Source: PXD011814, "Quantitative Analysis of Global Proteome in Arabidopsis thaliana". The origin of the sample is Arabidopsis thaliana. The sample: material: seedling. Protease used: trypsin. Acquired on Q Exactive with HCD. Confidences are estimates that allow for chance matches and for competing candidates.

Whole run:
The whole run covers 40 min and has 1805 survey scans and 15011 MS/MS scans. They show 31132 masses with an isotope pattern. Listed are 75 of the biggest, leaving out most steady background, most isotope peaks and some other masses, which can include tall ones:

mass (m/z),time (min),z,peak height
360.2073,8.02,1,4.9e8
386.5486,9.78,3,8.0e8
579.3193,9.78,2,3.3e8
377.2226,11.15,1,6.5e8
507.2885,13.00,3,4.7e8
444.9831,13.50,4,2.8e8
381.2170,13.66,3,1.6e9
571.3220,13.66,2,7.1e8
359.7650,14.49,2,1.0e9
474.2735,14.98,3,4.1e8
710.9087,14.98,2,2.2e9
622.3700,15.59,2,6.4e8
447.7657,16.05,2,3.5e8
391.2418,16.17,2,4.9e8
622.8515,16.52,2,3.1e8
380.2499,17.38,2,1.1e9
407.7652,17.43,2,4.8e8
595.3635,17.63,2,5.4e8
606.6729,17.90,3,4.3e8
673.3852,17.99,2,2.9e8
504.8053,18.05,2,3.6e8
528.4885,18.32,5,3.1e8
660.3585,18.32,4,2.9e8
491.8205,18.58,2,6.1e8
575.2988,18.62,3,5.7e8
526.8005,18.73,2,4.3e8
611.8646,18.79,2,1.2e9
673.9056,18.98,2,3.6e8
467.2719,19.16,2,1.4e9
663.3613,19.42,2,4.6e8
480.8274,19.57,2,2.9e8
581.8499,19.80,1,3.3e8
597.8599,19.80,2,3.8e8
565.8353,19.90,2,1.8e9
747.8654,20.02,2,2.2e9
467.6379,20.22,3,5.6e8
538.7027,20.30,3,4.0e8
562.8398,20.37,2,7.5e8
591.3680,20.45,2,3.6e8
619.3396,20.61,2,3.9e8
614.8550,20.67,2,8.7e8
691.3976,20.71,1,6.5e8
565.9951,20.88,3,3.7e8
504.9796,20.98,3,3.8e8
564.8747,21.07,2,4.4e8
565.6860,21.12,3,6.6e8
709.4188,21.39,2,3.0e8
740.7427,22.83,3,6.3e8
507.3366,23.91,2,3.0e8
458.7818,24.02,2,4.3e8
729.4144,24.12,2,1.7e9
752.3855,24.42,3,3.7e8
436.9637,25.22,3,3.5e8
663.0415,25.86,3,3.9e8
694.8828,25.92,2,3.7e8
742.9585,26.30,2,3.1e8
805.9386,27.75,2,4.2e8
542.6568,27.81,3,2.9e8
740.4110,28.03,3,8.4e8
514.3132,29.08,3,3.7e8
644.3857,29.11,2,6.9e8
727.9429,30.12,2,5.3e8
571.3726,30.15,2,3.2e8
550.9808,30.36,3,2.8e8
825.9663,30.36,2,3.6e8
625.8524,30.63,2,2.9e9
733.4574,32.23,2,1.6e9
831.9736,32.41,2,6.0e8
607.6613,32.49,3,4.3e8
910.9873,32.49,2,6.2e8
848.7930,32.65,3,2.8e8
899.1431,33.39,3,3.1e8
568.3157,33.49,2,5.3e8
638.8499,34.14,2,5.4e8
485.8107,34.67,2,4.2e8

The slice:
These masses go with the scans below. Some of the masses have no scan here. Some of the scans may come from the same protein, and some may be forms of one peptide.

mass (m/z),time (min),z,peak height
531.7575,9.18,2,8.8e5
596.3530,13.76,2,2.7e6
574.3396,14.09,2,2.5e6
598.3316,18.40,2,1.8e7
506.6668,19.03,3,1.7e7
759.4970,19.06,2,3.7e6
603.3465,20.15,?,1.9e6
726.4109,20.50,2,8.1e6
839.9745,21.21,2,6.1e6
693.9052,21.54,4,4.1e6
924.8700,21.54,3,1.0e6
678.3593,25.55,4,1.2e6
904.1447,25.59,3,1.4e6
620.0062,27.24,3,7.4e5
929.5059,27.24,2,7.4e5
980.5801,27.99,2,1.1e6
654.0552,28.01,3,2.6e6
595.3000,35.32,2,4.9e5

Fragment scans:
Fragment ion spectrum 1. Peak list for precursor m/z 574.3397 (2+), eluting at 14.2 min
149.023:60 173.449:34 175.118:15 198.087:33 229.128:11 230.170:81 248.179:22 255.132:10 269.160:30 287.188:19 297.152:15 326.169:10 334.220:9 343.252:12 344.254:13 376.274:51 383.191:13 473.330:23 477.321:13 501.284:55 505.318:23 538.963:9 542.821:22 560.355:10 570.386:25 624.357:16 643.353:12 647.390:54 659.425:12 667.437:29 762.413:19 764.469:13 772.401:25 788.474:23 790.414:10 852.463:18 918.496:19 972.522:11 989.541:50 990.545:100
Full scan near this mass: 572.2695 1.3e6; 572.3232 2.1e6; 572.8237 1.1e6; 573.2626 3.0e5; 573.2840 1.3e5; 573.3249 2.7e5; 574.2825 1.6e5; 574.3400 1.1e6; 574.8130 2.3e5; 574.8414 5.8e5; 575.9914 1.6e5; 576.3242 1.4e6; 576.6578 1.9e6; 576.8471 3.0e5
Putative peptide: (+229.16)-GVDAAEK(+229.16)
Reliability: very likely
Runners-up: none close
From: YCF37 (AXX17_At2g19300, A0A178VUP0)
Peak identities:
| m/z | ion |
|---|---|
| 230.170 | tag ion |
| 287.188 | b1 |
| 376.274 | y1 |
| 501.284 | b3 |
| 505.318 | y2 |
| 643.353 | b5 |
| 647.390 | y4 |
| 762.413 | y5 |
| 772.401 | b6 |

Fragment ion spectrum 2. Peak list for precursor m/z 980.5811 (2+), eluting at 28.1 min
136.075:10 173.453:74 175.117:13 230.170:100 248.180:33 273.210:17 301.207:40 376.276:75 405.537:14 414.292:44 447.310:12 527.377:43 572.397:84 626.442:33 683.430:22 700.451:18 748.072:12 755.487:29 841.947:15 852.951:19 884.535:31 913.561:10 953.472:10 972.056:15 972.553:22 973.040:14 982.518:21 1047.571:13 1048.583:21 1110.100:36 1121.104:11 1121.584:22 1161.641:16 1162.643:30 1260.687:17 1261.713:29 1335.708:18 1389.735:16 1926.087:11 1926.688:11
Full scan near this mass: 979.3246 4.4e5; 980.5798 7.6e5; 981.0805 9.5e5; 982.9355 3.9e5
Putative peptide: (+229.16)-AILVEEYNVQPVK(+229.16)
Reliability: near certain
Runners-up: none close
From: Serine/threonine-protein phosphatase PP2A-1 catalytic subunit (PP2A1, Q07099) (or a close relative)
Peak identities:
| m/z | ion |
|---|---|
| 136.075 | imm. Y |
| 230.170 | tag ion |
| 273.210 | a1 |
| 301.207 | b1 |
| 376.276 | y1 |
| 414.292 | b2 |
| 527.377 | b3 |
| 572.397 | y3 |
| 626.442 | b4 |
| 683.430 | y4-NH3 |
| 700.451 | y4 |
| 755.487 | b5 |
| 884.535 | b6 |
| 913.561 | y6 |
| 972.056 | parent-NH3++ |
| 972.553 | parent-NH3++ M+1 |
| 1161.641 | b8 |
| 1260.687 | b9 |

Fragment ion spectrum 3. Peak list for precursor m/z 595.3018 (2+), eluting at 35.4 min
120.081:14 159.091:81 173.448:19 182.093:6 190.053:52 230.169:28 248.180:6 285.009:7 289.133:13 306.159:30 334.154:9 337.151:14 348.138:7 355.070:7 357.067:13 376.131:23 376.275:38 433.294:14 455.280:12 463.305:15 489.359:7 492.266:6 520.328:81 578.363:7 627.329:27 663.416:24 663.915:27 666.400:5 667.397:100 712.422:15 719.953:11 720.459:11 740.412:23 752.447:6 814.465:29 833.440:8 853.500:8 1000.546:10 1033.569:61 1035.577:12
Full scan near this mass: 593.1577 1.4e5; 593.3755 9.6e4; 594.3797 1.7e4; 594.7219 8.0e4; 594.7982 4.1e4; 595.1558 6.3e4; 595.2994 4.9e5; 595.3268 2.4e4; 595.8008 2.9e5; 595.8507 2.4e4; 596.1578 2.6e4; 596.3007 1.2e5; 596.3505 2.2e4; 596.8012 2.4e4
Putative peptide: (+42.01)-M(+15.99)WFFGSK(+229.16)
Reliability: near certain
Runners-up: none close
From: Short-chain dehydrogenase TIC 32, chloroplastic (TIC32, A2RVM0)
Peak identities:
| m/z | ion |
|---|---|
| 120.081 | imm. F |
| 159.091 | imm. W |
| 190.053 | b1 |
| 230.169 | tag ion |
| 306.159 | internal-WF-CO |
| 334.154 | internal-WF |
| 348.138 | a2 |
| 376.131 | b2 |
| 376.275 | y1 |
| 463.305 | y2 |
| 492.266 | y6-NH3++ |
| 520.328 | y3 |
| 667.397 | y4 |
| 814.465 | y5 |
| 1000.546 | y6 |

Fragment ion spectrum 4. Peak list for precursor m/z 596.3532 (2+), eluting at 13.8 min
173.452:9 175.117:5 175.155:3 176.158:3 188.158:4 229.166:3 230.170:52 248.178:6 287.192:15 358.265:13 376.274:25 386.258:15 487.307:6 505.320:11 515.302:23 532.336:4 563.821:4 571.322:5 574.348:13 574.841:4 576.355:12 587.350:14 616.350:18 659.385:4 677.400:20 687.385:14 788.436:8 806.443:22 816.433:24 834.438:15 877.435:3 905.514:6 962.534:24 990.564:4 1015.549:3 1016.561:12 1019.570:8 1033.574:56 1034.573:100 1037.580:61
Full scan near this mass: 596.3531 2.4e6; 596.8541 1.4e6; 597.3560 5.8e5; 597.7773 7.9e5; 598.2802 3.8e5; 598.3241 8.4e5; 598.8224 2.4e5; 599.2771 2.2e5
Putative peptide: (+229.16)-GVETAEK(+229.16)
Reliability: very likely
Runners-up: none close
From: YCF37 (AXX17_At2g19300, A0A178VUP0)
Peak identities:
| m/z | ion |
|---|---|
| 230.170 | tag ion |
| 287.192 | b1 |
| 358.265 | a2 |
| 376.274 | y1 |
| 386.258 | b2 |
| 487.307 | a3 |
| 505.320 | y2 |
| 515.302 | b3 |
| 576.355 | y3 |
| 587.350 | parent-H2O++ |
| 616.350 | b4 |
| 659.385 | y4-H2O |
| 677.400 | y4 |
| 687.385 | b5 |
| 788.436 | y5-H2O |
| 806.443 | y5 |
| 816.433 | b6 |
| 905.514 | y6 |

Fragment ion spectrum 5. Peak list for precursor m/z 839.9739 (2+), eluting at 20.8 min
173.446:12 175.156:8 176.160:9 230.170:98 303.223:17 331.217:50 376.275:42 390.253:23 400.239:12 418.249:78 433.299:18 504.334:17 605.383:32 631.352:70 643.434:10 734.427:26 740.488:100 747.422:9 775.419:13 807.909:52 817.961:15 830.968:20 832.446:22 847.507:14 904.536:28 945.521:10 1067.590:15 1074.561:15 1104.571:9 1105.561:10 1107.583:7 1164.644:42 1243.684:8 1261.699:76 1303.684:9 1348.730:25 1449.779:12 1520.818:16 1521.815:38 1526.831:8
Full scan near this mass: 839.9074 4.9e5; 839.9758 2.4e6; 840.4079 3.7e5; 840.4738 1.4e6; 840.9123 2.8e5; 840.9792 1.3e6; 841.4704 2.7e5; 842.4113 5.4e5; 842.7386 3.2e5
Putative peptide: (+229.16)-TSPPYGLETQK(+229.16)
Reliability: near certain
Runners-up: none close
From: Jacalin-related lectin 33 (JAL33, O04311)
Peak identities:
| m/z | ion |
|---|---|
| 230.170 | tag ion |
| 303.223 | a1 |
| 331.217 | b1 |
| 376.275 | y1 |
| 390.253 | a2 |
| 400.239 | b2-H2O |
| 418.249 | b2 |
| 504.334 | y2 |
| 605.383 | y3 |
| 631.352 | y9++ |
| 734.427 | y4 |
| 747.422 | a5 |
| 775.419 | b5 |
| 830.968 | parent-H2O++ |
| 832.446 | b6 |
| 847.507 | y5 |
| 904.536 | y6 |
| 945.521 | b7 |
| 1067.590 | y7 |
| 1074.561 | b8 |
| 1164.644 | y8 |
| 1243.684 | y9-H2O |
| 1261.699 | y9 |
| 1348.730 | y10 |

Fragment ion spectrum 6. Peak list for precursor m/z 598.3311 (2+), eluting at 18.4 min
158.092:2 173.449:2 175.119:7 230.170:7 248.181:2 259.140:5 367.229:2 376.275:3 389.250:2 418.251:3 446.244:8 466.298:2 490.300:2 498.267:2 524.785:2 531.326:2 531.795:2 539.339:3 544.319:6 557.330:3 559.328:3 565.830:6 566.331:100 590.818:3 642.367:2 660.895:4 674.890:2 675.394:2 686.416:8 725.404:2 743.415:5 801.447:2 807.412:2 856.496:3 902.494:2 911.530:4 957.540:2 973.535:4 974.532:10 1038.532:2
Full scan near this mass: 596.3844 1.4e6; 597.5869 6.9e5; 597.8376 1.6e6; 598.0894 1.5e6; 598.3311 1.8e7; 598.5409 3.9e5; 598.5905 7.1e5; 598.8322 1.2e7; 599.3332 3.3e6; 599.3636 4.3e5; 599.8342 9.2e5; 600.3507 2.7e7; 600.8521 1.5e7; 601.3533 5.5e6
Putative peptide: (+229.16)-TDLM(+15.99)TITR
Reliability: near certain
Runners-up: none close
From: Fructose-1,6-bisphosphatase, cytosolic (CYFBP, Q9MA79)
Peak identities:
| m/z | ion |
|---|---|
| 158.092 | y1-NH3 |
| 175.119 | y1 |
| 230.170 | tag ion |
| 259.140 | y2-NH3 |
| 389.250 | y3 |
| 418.251 | a2 |
| 446.244 | b2 |
| 490.300 | y4 |
| 559.328 | b3 |
| 566.331 | parent-CH4SO++ |
| 642.367 | b4-CH4SO |
| 686.416 | y6-CH4SO |
| 743.415 | b5-CH4SO |
| 801.447 | y7-CH4SO |
| 807.412 | b5 |
| 856.496 | b6-CH4SO |
| 957.540 | b7-CH4SO |

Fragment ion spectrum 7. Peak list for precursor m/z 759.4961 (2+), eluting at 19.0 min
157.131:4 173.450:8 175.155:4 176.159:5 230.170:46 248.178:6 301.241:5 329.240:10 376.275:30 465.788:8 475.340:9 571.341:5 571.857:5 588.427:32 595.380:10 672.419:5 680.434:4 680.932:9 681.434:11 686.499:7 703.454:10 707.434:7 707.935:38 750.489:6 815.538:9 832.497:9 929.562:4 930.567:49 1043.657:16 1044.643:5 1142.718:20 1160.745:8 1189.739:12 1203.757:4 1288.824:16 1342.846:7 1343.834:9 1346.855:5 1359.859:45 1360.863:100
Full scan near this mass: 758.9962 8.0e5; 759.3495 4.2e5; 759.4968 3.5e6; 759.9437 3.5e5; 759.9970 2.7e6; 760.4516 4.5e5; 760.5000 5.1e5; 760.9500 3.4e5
Putative peptide: (+229.16)-VK(+229.16)EDIVK(+229.16)
Reliability: near certain
Runners-up: none close
From: Short-chain dehydrogenase TIC 32, chloroplastic (TIC32, A2RVM0)
Peak identities:
| m/z | ion |
|---|---|
| 230.170 | tag ion |
| 301.241 | a1 |
| 329.240 | b1 |
| 376.275 | y1 |
| 465.788 | b4++ |
| 475.340 | y2 |
| 571.857 | b6++ |
| 588.427 | y3 |
| 595.380 | y6++ |
| 686.499 | b2 |
| 703.454 | y4 |
| 750.489 | parent-H2O++ |
| 815.538 | b3 |
| 832.497 | y5 |
| 930.567 | b4 |
| 1043.657 | b5 |
| 1142.718 | b6 |
| 1189.739 | y6 |

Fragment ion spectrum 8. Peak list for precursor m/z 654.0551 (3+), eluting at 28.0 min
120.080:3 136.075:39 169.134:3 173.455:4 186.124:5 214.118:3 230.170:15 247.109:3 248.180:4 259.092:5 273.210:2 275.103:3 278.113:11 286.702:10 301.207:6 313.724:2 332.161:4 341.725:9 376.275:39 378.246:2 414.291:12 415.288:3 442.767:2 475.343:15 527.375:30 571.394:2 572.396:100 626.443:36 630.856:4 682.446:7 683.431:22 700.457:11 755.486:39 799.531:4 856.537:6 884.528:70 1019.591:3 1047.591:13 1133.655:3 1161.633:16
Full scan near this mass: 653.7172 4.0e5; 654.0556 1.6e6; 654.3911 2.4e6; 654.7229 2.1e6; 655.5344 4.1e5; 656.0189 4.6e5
The same neutral mass as scan 2, at another charge and at about the same time. Recurring here: that scan's b3, b4, b5, b6, b8, y1, y3 and y4.
Putative peptide: (+229.16)-AILVEEYNVQPVK(+229.16)
Reliability: near certain
Runners-up: none close
From: Serine/threonine-protein phosphatase PP2A-1 catalytic subunit (PP2A1, Q07099) (or a close relative)
Peak identities:
| m/z | ion |
|---|---|
| 136.075 | imm. Y |
| 186.124 | internal-NV-CO |
| 214.118 | internal-NV |
| 230.170 | tag ion |
| 259.092 | internal-EE |
| 273.210 | a1 |
| 278.113 | internal-YN |
| 286.702 | y3++ |
| 301.207 | b1 |
| 376.275 | y1 |
| 414.291 | b2 |
| 475.343 | y2 |
| 527.375 | b3 |
| 572.396 | y3 |
| 626.443 | b4 |
| 682.446 | y4-H2O |
| 683.431 | y4-NH3 |
| 700.457 | y4 |
| 755.486 | b5 |
| 856.537 | a6 |
| 884.528 | b6 |
| 1019.591 | a7 |
| 1047.591 | b7 |
| 1161.633 | b8 |

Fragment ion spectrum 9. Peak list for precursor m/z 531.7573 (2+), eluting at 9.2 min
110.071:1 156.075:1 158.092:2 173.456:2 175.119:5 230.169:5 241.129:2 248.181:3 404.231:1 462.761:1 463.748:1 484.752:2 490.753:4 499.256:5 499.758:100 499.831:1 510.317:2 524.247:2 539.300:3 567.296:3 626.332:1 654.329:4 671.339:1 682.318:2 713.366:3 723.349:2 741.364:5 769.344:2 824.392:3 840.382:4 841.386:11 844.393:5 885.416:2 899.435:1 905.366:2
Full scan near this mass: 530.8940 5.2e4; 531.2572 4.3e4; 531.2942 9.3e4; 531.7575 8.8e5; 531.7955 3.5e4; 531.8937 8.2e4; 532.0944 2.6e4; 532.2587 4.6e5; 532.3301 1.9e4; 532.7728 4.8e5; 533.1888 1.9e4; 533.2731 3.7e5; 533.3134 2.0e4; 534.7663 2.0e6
Putative peptide: (+229.16)-SSYSSM(+15.99)R
Reliability: very likely
Runners-up: none close
From: Short-chain dehydrogenase TIC 32, chloroplastic (TIC32, A2RVM0)
Peak identities:
| m/z | ion |
|---|---|
| 158.092 | y1-NH3 |
| 175.119 | y1 |
| 230.169 | tag ion |
| 404.231 | b2 |
| 499.758 | parent-CH4SO++ |
| 539.300 | a3 |
| 567.296 | b3 |
| 626.332 | a4 |
| 654.329 | b4 |
| 682.318 | y6-CH4SO |
| 713.366 | a5 |
| 723.349 | b5-H2O |
| 741.364 | b5 |

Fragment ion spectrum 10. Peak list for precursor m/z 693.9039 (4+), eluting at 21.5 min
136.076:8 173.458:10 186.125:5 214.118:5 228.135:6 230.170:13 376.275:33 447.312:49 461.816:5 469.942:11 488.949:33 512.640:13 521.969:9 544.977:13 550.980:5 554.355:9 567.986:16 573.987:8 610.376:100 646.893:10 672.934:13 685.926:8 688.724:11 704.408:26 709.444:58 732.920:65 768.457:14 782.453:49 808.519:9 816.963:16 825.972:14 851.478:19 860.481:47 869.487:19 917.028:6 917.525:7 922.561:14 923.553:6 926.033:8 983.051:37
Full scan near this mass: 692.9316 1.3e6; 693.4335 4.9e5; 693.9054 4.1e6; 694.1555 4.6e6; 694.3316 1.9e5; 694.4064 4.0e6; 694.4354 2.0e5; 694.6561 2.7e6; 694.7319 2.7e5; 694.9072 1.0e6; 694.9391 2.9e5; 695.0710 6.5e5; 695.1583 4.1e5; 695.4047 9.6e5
Putative peptide: (+229.16)-K(+229.16)VHVGQGQDGVSSINVVYAK(+229.16)
Reliability: near certain
Runners-up: none close
From: Jacalin-related lectin 33 (JAL33, O04311)
Peak identities:
| m/z | ion |
|---|---|
| 136.076 | imm. Y |
| 186.125 | internal-NV-CO |
| 214.118 | internal-NV |
| 228.135 | internal-IN |
| 230.170 | tag ion |
| 376.275 | y1 |
| 447.312 | y2 |
| 461.816 | b4++ |
| 469.942 | b9+++ |
| 488.949 | b10+++ |
| 521.969 | b11+++ |
| 550.980 | b12+++ |
| 554.355 | b6++ |
| 610.376 | y3 |
| 646.893 | b8++ |
| 688.724 | b16+++ |
| 704.408 | b9++ |
| 709.444 | y4 |
| 732.920 | b10++ |
| 782.453 | b11++ |
| 808.519 | y5 |
| 816.963 | b12-H2O++ |
| 825.972 | b12++ |
| 860.481 | b13-H2O++ |
| 869.487 | b13++ |
| 917.028 | b14-H2O++ |
| 917.525 | b14-H2O++ M+1 |
| 922.561 | y6 |
| 926.033 | b14++ |
| 983.051 | b15++ |

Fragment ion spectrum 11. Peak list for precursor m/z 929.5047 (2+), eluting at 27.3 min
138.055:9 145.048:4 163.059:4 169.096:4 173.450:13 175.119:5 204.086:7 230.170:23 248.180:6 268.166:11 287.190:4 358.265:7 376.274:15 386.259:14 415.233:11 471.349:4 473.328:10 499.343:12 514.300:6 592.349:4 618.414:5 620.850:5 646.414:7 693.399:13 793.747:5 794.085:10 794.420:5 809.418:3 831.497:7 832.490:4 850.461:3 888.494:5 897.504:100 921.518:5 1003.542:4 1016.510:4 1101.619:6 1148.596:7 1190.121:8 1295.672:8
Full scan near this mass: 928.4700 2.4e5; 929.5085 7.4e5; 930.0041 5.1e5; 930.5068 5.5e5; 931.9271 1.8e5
Putative peptide: (+229.16)-GVIFGM(+15.99)SLDTSEK(+229.16)
Reliability: near certain
Runners-up: none close
From: FGGY carbohydrate kinase domain-containing protein (C24_LOCUS19723, A0A5S9XZF4)
Peak identities:
| m/z | ion |
|---|---|
| 230.170 | tag ion |
| 287.190 | b1 |
| 358.265 | a2 |
| 376.274 | y1 |
| 386.259 | b2 |
| 471.349 | a3 |
| 499.343 | b3 |
| 592.349 | y3 |
| 618.414 | a4 |
| 646.414 | b4 |
| 693.399 | y4 |
| 850.461 | b6 |
| 897.504 | parent-CH4SO++ |
| 921.518 | y6 |
| 1148.596 | y9-CH4SO |
| 1295.672 | y10-CH4SO |

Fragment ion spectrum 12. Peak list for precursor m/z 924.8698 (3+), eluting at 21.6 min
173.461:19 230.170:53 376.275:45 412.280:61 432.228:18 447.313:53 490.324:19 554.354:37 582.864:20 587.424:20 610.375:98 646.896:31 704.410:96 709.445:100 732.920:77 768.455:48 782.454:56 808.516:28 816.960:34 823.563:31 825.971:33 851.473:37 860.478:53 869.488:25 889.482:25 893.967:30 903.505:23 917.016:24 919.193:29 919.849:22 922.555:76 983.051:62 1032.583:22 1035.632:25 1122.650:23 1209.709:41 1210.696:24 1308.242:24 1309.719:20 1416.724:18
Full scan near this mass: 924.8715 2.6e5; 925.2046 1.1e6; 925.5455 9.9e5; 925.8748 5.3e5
Same neutral mass as scan 10, in a different charge state and at about the same time. Recurring here: scan 10's b13++, b15++, y1, y2, y3, y4, y5 and y6.
Putative peptide: (+229.16)-K(+229.16)VHVGQGQDGVSSINVVYAK(+229.16)
Reliability: near certain
Runners-up: none close
From: Jacalin-related lectin 33 (JAL33, O04311)
Peak identities:
| m/z | ion |
|---|---|
| 230.170 | tag ion |
| 376.275 | y1 |
| 412.280 | b3++ |
| 447.313 | y2 |
| 490.324 | b5++ |
| 554.354 | b6++ |
| 582.864 | b7++ |
| 587.424 | b1 |
| 610.375 | y3 |
| 646.896 | b8++ |
| 704.410 | b9++ |
| 709.445 | y4 |
| 732.920 | b10++ |
| 782.454 | b11++ |
| 808.516 | y5 |
| 816.960 | b12-H2O++ |
| 823.563 | b3 |
| 825.971 | b12++ |
| 860.478 | b13-H2O++ |
| 869.488 | b13++ |
| 917.016 | b14-H2O++ |
| 919.193 | parent-NH3+++ |
| 922.555 | y6 |
| 983.051 | b15++ |
| 1032.583 | b16++ |
| 1035.632 | y7 |
| 1209.709 | y9 |

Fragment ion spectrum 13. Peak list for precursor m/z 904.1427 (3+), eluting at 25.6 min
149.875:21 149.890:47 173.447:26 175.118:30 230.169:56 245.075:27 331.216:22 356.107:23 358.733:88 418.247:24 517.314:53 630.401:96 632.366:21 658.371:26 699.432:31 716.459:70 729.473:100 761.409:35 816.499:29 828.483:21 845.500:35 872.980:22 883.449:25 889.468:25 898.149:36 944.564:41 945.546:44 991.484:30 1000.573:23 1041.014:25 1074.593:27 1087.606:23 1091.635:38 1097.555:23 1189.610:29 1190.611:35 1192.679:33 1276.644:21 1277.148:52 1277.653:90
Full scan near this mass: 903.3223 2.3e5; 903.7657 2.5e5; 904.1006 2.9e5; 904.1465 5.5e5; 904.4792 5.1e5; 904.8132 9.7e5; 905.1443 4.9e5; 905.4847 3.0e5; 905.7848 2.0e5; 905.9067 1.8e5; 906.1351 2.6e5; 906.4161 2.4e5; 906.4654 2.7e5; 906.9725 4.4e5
Putative peptide: (+229.16)-TSVLVSEEDEEATFVEPSK(+229.16)R
Reliability: near certain
Runners-up: none close
From: Fructose-1,6-bisphosphatase, cytosolic (CYFBP, Q9MA79)
Peak identities:
| m/z | ion |
|---|---|
| 175.118 | y1 |
| 230.169 | tag ion |
| 245.075 | internal-ED |
| 331.216 | b1 |
| 358.733 | y4++ |
| 418.247 | b2 |
| 517.314 | b3 |
| 630.401 | b4 |
| 632.366 | y9++ |
| 699.432 | y4-NH3 |
| 716.459 | y4 |
| 729.473 | b5 |
| 761.409 | y11++ |
| 816.499 | b6 |
| 828.483 | y5-NH3 |
| 845.500 | y5 |
| 883.449 | y13++ |
| 898.149 | parent-H2O+++ |
| 944.564 | y6 |
| 945.546 | b7 |
| 991.484 | y15++ |
| 1041.014 | y16++ |
| 1074.593 | b8 |
| 1091.635 | y7 |
| 1097.555 | y17++ |
| 1189.610 | b9 |
| 1190.611 | y19++ |
| 1192.679 | y8 |

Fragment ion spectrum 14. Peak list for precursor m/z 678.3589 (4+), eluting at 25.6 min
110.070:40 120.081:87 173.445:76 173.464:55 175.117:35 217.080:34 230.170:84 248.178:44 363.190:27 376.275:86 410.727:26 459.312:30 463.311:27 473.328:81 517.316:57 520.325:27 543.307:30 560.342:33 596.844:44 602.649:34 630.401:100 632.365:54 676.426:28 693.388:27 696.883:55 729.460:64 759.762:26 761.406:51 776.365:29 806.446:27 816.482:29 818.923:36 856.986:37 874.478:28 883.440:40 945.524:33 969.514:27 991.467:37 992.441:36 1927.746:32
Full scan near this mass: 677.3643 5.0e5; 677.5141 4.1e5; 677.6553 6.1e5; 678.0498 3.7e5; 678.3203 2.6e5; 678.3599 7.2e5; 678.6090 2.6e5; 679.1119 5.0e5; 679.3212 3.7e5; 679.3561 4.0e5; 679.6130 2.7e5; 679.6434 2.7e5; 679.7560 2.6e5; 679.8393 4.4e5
The same neutral mass as scan 13, at another charge and at about the same time. Recurring here: scan 13's b3, b4, b5, y1, y9++, y11++, y13++ and y15++.
Putative peptide: (+229.16)-TSVLVSEEDEEATFVEPSK(+229.16)R
Reliability: near certain
Runners-up: none close
From: Fructose-1,6-bisphosphatase, cytosolic (CYFBP, Q9MA79)
Peak identities:
| m/z | ion |
|---|---|
| 120.081 | imm. F |
| 175.117 | y1 |
| 230.170 | tag ion |
| 517.316 | b3 |
| 596.844 | y8++ |
| 630.401 | b4 |
| 632.365 | y9++ |
| 696.883 | y10++ |
| 729.460 | b5 |
| 761.406 | y11++ |
| 818.923 | y12++ |
| 883.440 | y13++ |
| 991.467 | y15++ |

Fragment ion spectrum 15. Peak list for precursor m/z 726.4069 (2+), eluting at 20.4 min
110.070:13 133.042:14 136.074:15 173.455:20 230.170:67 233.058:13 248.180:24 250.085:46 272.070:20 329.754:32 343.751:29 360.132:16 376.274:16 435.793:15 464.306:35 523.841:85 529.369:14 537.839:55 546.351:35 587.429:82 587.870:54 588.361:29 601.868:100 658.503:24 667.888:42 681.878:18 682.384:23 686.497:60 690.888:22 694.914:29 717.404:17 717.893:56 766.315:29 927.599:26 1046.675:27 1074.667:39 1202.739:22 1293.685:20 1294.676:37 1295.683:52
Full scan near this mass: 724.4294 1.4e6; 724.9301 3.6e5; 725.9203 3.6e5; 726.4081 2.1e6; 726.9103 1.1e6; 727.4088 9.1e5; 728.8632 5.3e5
Putative peptide: (+229.16)-K(+229.16)VPSGFQC(+57.02)A
Reliability: near certain
Runners-up: none close
From: Lipid transfer protein EARLI 1 (EARLI1, Q39176)
Peak identities:
| m/z | ion |
|---|---|
| 133.042 | imm. C(cam) |
| 230.170 | tag ion |
| 250.085 | y2 |
| 360.132 | y3-H2O |
| 435.793 | b4++ |
| 464.306 | b5++ |
| 537.839 | b6++ |
| 587.429 | b1 |
| 601.868 | b7++ |
| 658.503 | a2 |
| 681.878 | b8++ |
| 682.384 | b8++ M+1 |
| 686.497 | b2 |
| 717.404 | parent-H2O++ |
| 717.893 | parent-NH3++ |
| 766.315 | y7 |
| 927.599 | b5 |
| 1046.675 | a6 |
| 1074.667 | b6 |
| 1202.739 | b7 |

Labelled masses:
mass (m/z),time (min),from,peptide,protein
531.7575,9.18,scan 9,(+229.16)-SSYSSM(+15.99)R,TIC32
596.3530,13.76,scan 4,(+229.16)-GVETAEK(+229.16),YCF37 (A0A178VUP0)
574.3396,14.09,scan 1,(+229.16)-GVDAAEK(+229.16),YCF37 (A0A178VUP0)
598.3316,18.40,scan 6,(+229.16)-TDLM(+15.99)TITR,CYFBP
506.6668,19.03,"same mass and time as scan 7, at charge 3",(+229.16)-VK(+229.16)EDIVK(+229.16),TIC32
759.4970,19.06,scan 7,(+229.16)-VK(+229.16)EDIVK(+229.16),TIC32
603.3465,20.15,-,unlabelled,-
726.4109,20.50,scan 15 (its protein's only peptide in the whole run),(+229.16)-K(+229.16)VPSGFQC(+57.02)A,EARLI1 (rests on one peptide)
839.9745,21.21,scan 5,(+229.16)-TSPPYGLETQK(+229.16),JAL33
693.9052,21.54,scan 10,(+229.16)-K(+229.16)VHVGQGQDGVSSINVVYAK(+229.16),JAL33
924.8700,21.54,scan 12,(+229.16)-K(+229.16)VHVGQGQDGVSSINVVYAK(+229.16),JAL33
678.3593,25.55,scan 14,(+229.16)-TSVLVSEEDEEATFVEPSK(+229.16)R,CYFBP
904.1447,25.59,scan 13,(+229.16)-TSVLVSEEDEEATFVEPSK(+229.16)R,CYFBP
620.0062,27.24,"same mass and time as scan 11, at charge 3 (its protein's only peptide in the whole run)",(+229.16)-GVIFGM(+15.99)SLDTSEK(+229.16),FGGY carbohydrate kinase domain-containing protein (A0A5S9XZF4) (rests on one peptide)
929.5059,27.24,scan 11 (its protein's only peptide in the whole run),(+229.16)-GVIFGM(+15.99)SLDTSEK(+229.16),FGGY carbohydrate kinase domain-containing protein (A0A5S9XZF4) (rests on one peptide)
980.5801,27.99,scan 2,(+229.16)-AILVEEYNVQPVK(+229.16),PP2A1 (or a close relative)
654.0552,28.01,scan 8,(+229.16)-AILVEEYNVQPVK(+229.16),PP2A1 (or a close relative)
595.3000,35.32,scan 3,(+42.01)-M(+15.99)WFFGSK(+229.16),TIC32

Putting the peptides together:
- Scans 1 and 4: 2 peptides of YCF37 (AXX17_At2g19300, A0A178VUP0). These scans cover residues 104-110 and 118-124 of its 167 residues.
- Scans 3, 7 and 9: 3 peptides of Short-chain dehydrogenase TIC 32, chloroplastic (TIC32, A2RVM0). These scans cover residues 1-7, 69-75 and 190-196 of its 322 residues.
- Scans 5, 10 and 12: 2 peptides of Jacalin-related lectin 33 (JAL33, O04311). These scans cover residues 26-45 and 104-114 of its 300 residues.
- Scans 6, 13 and 14: 2 peptides of Fructose-1,6-bisphosphatase, cytosolic (CYFBP, Q9MA79). These scans cover residues 10-17 and 94-113 of its 341 residues.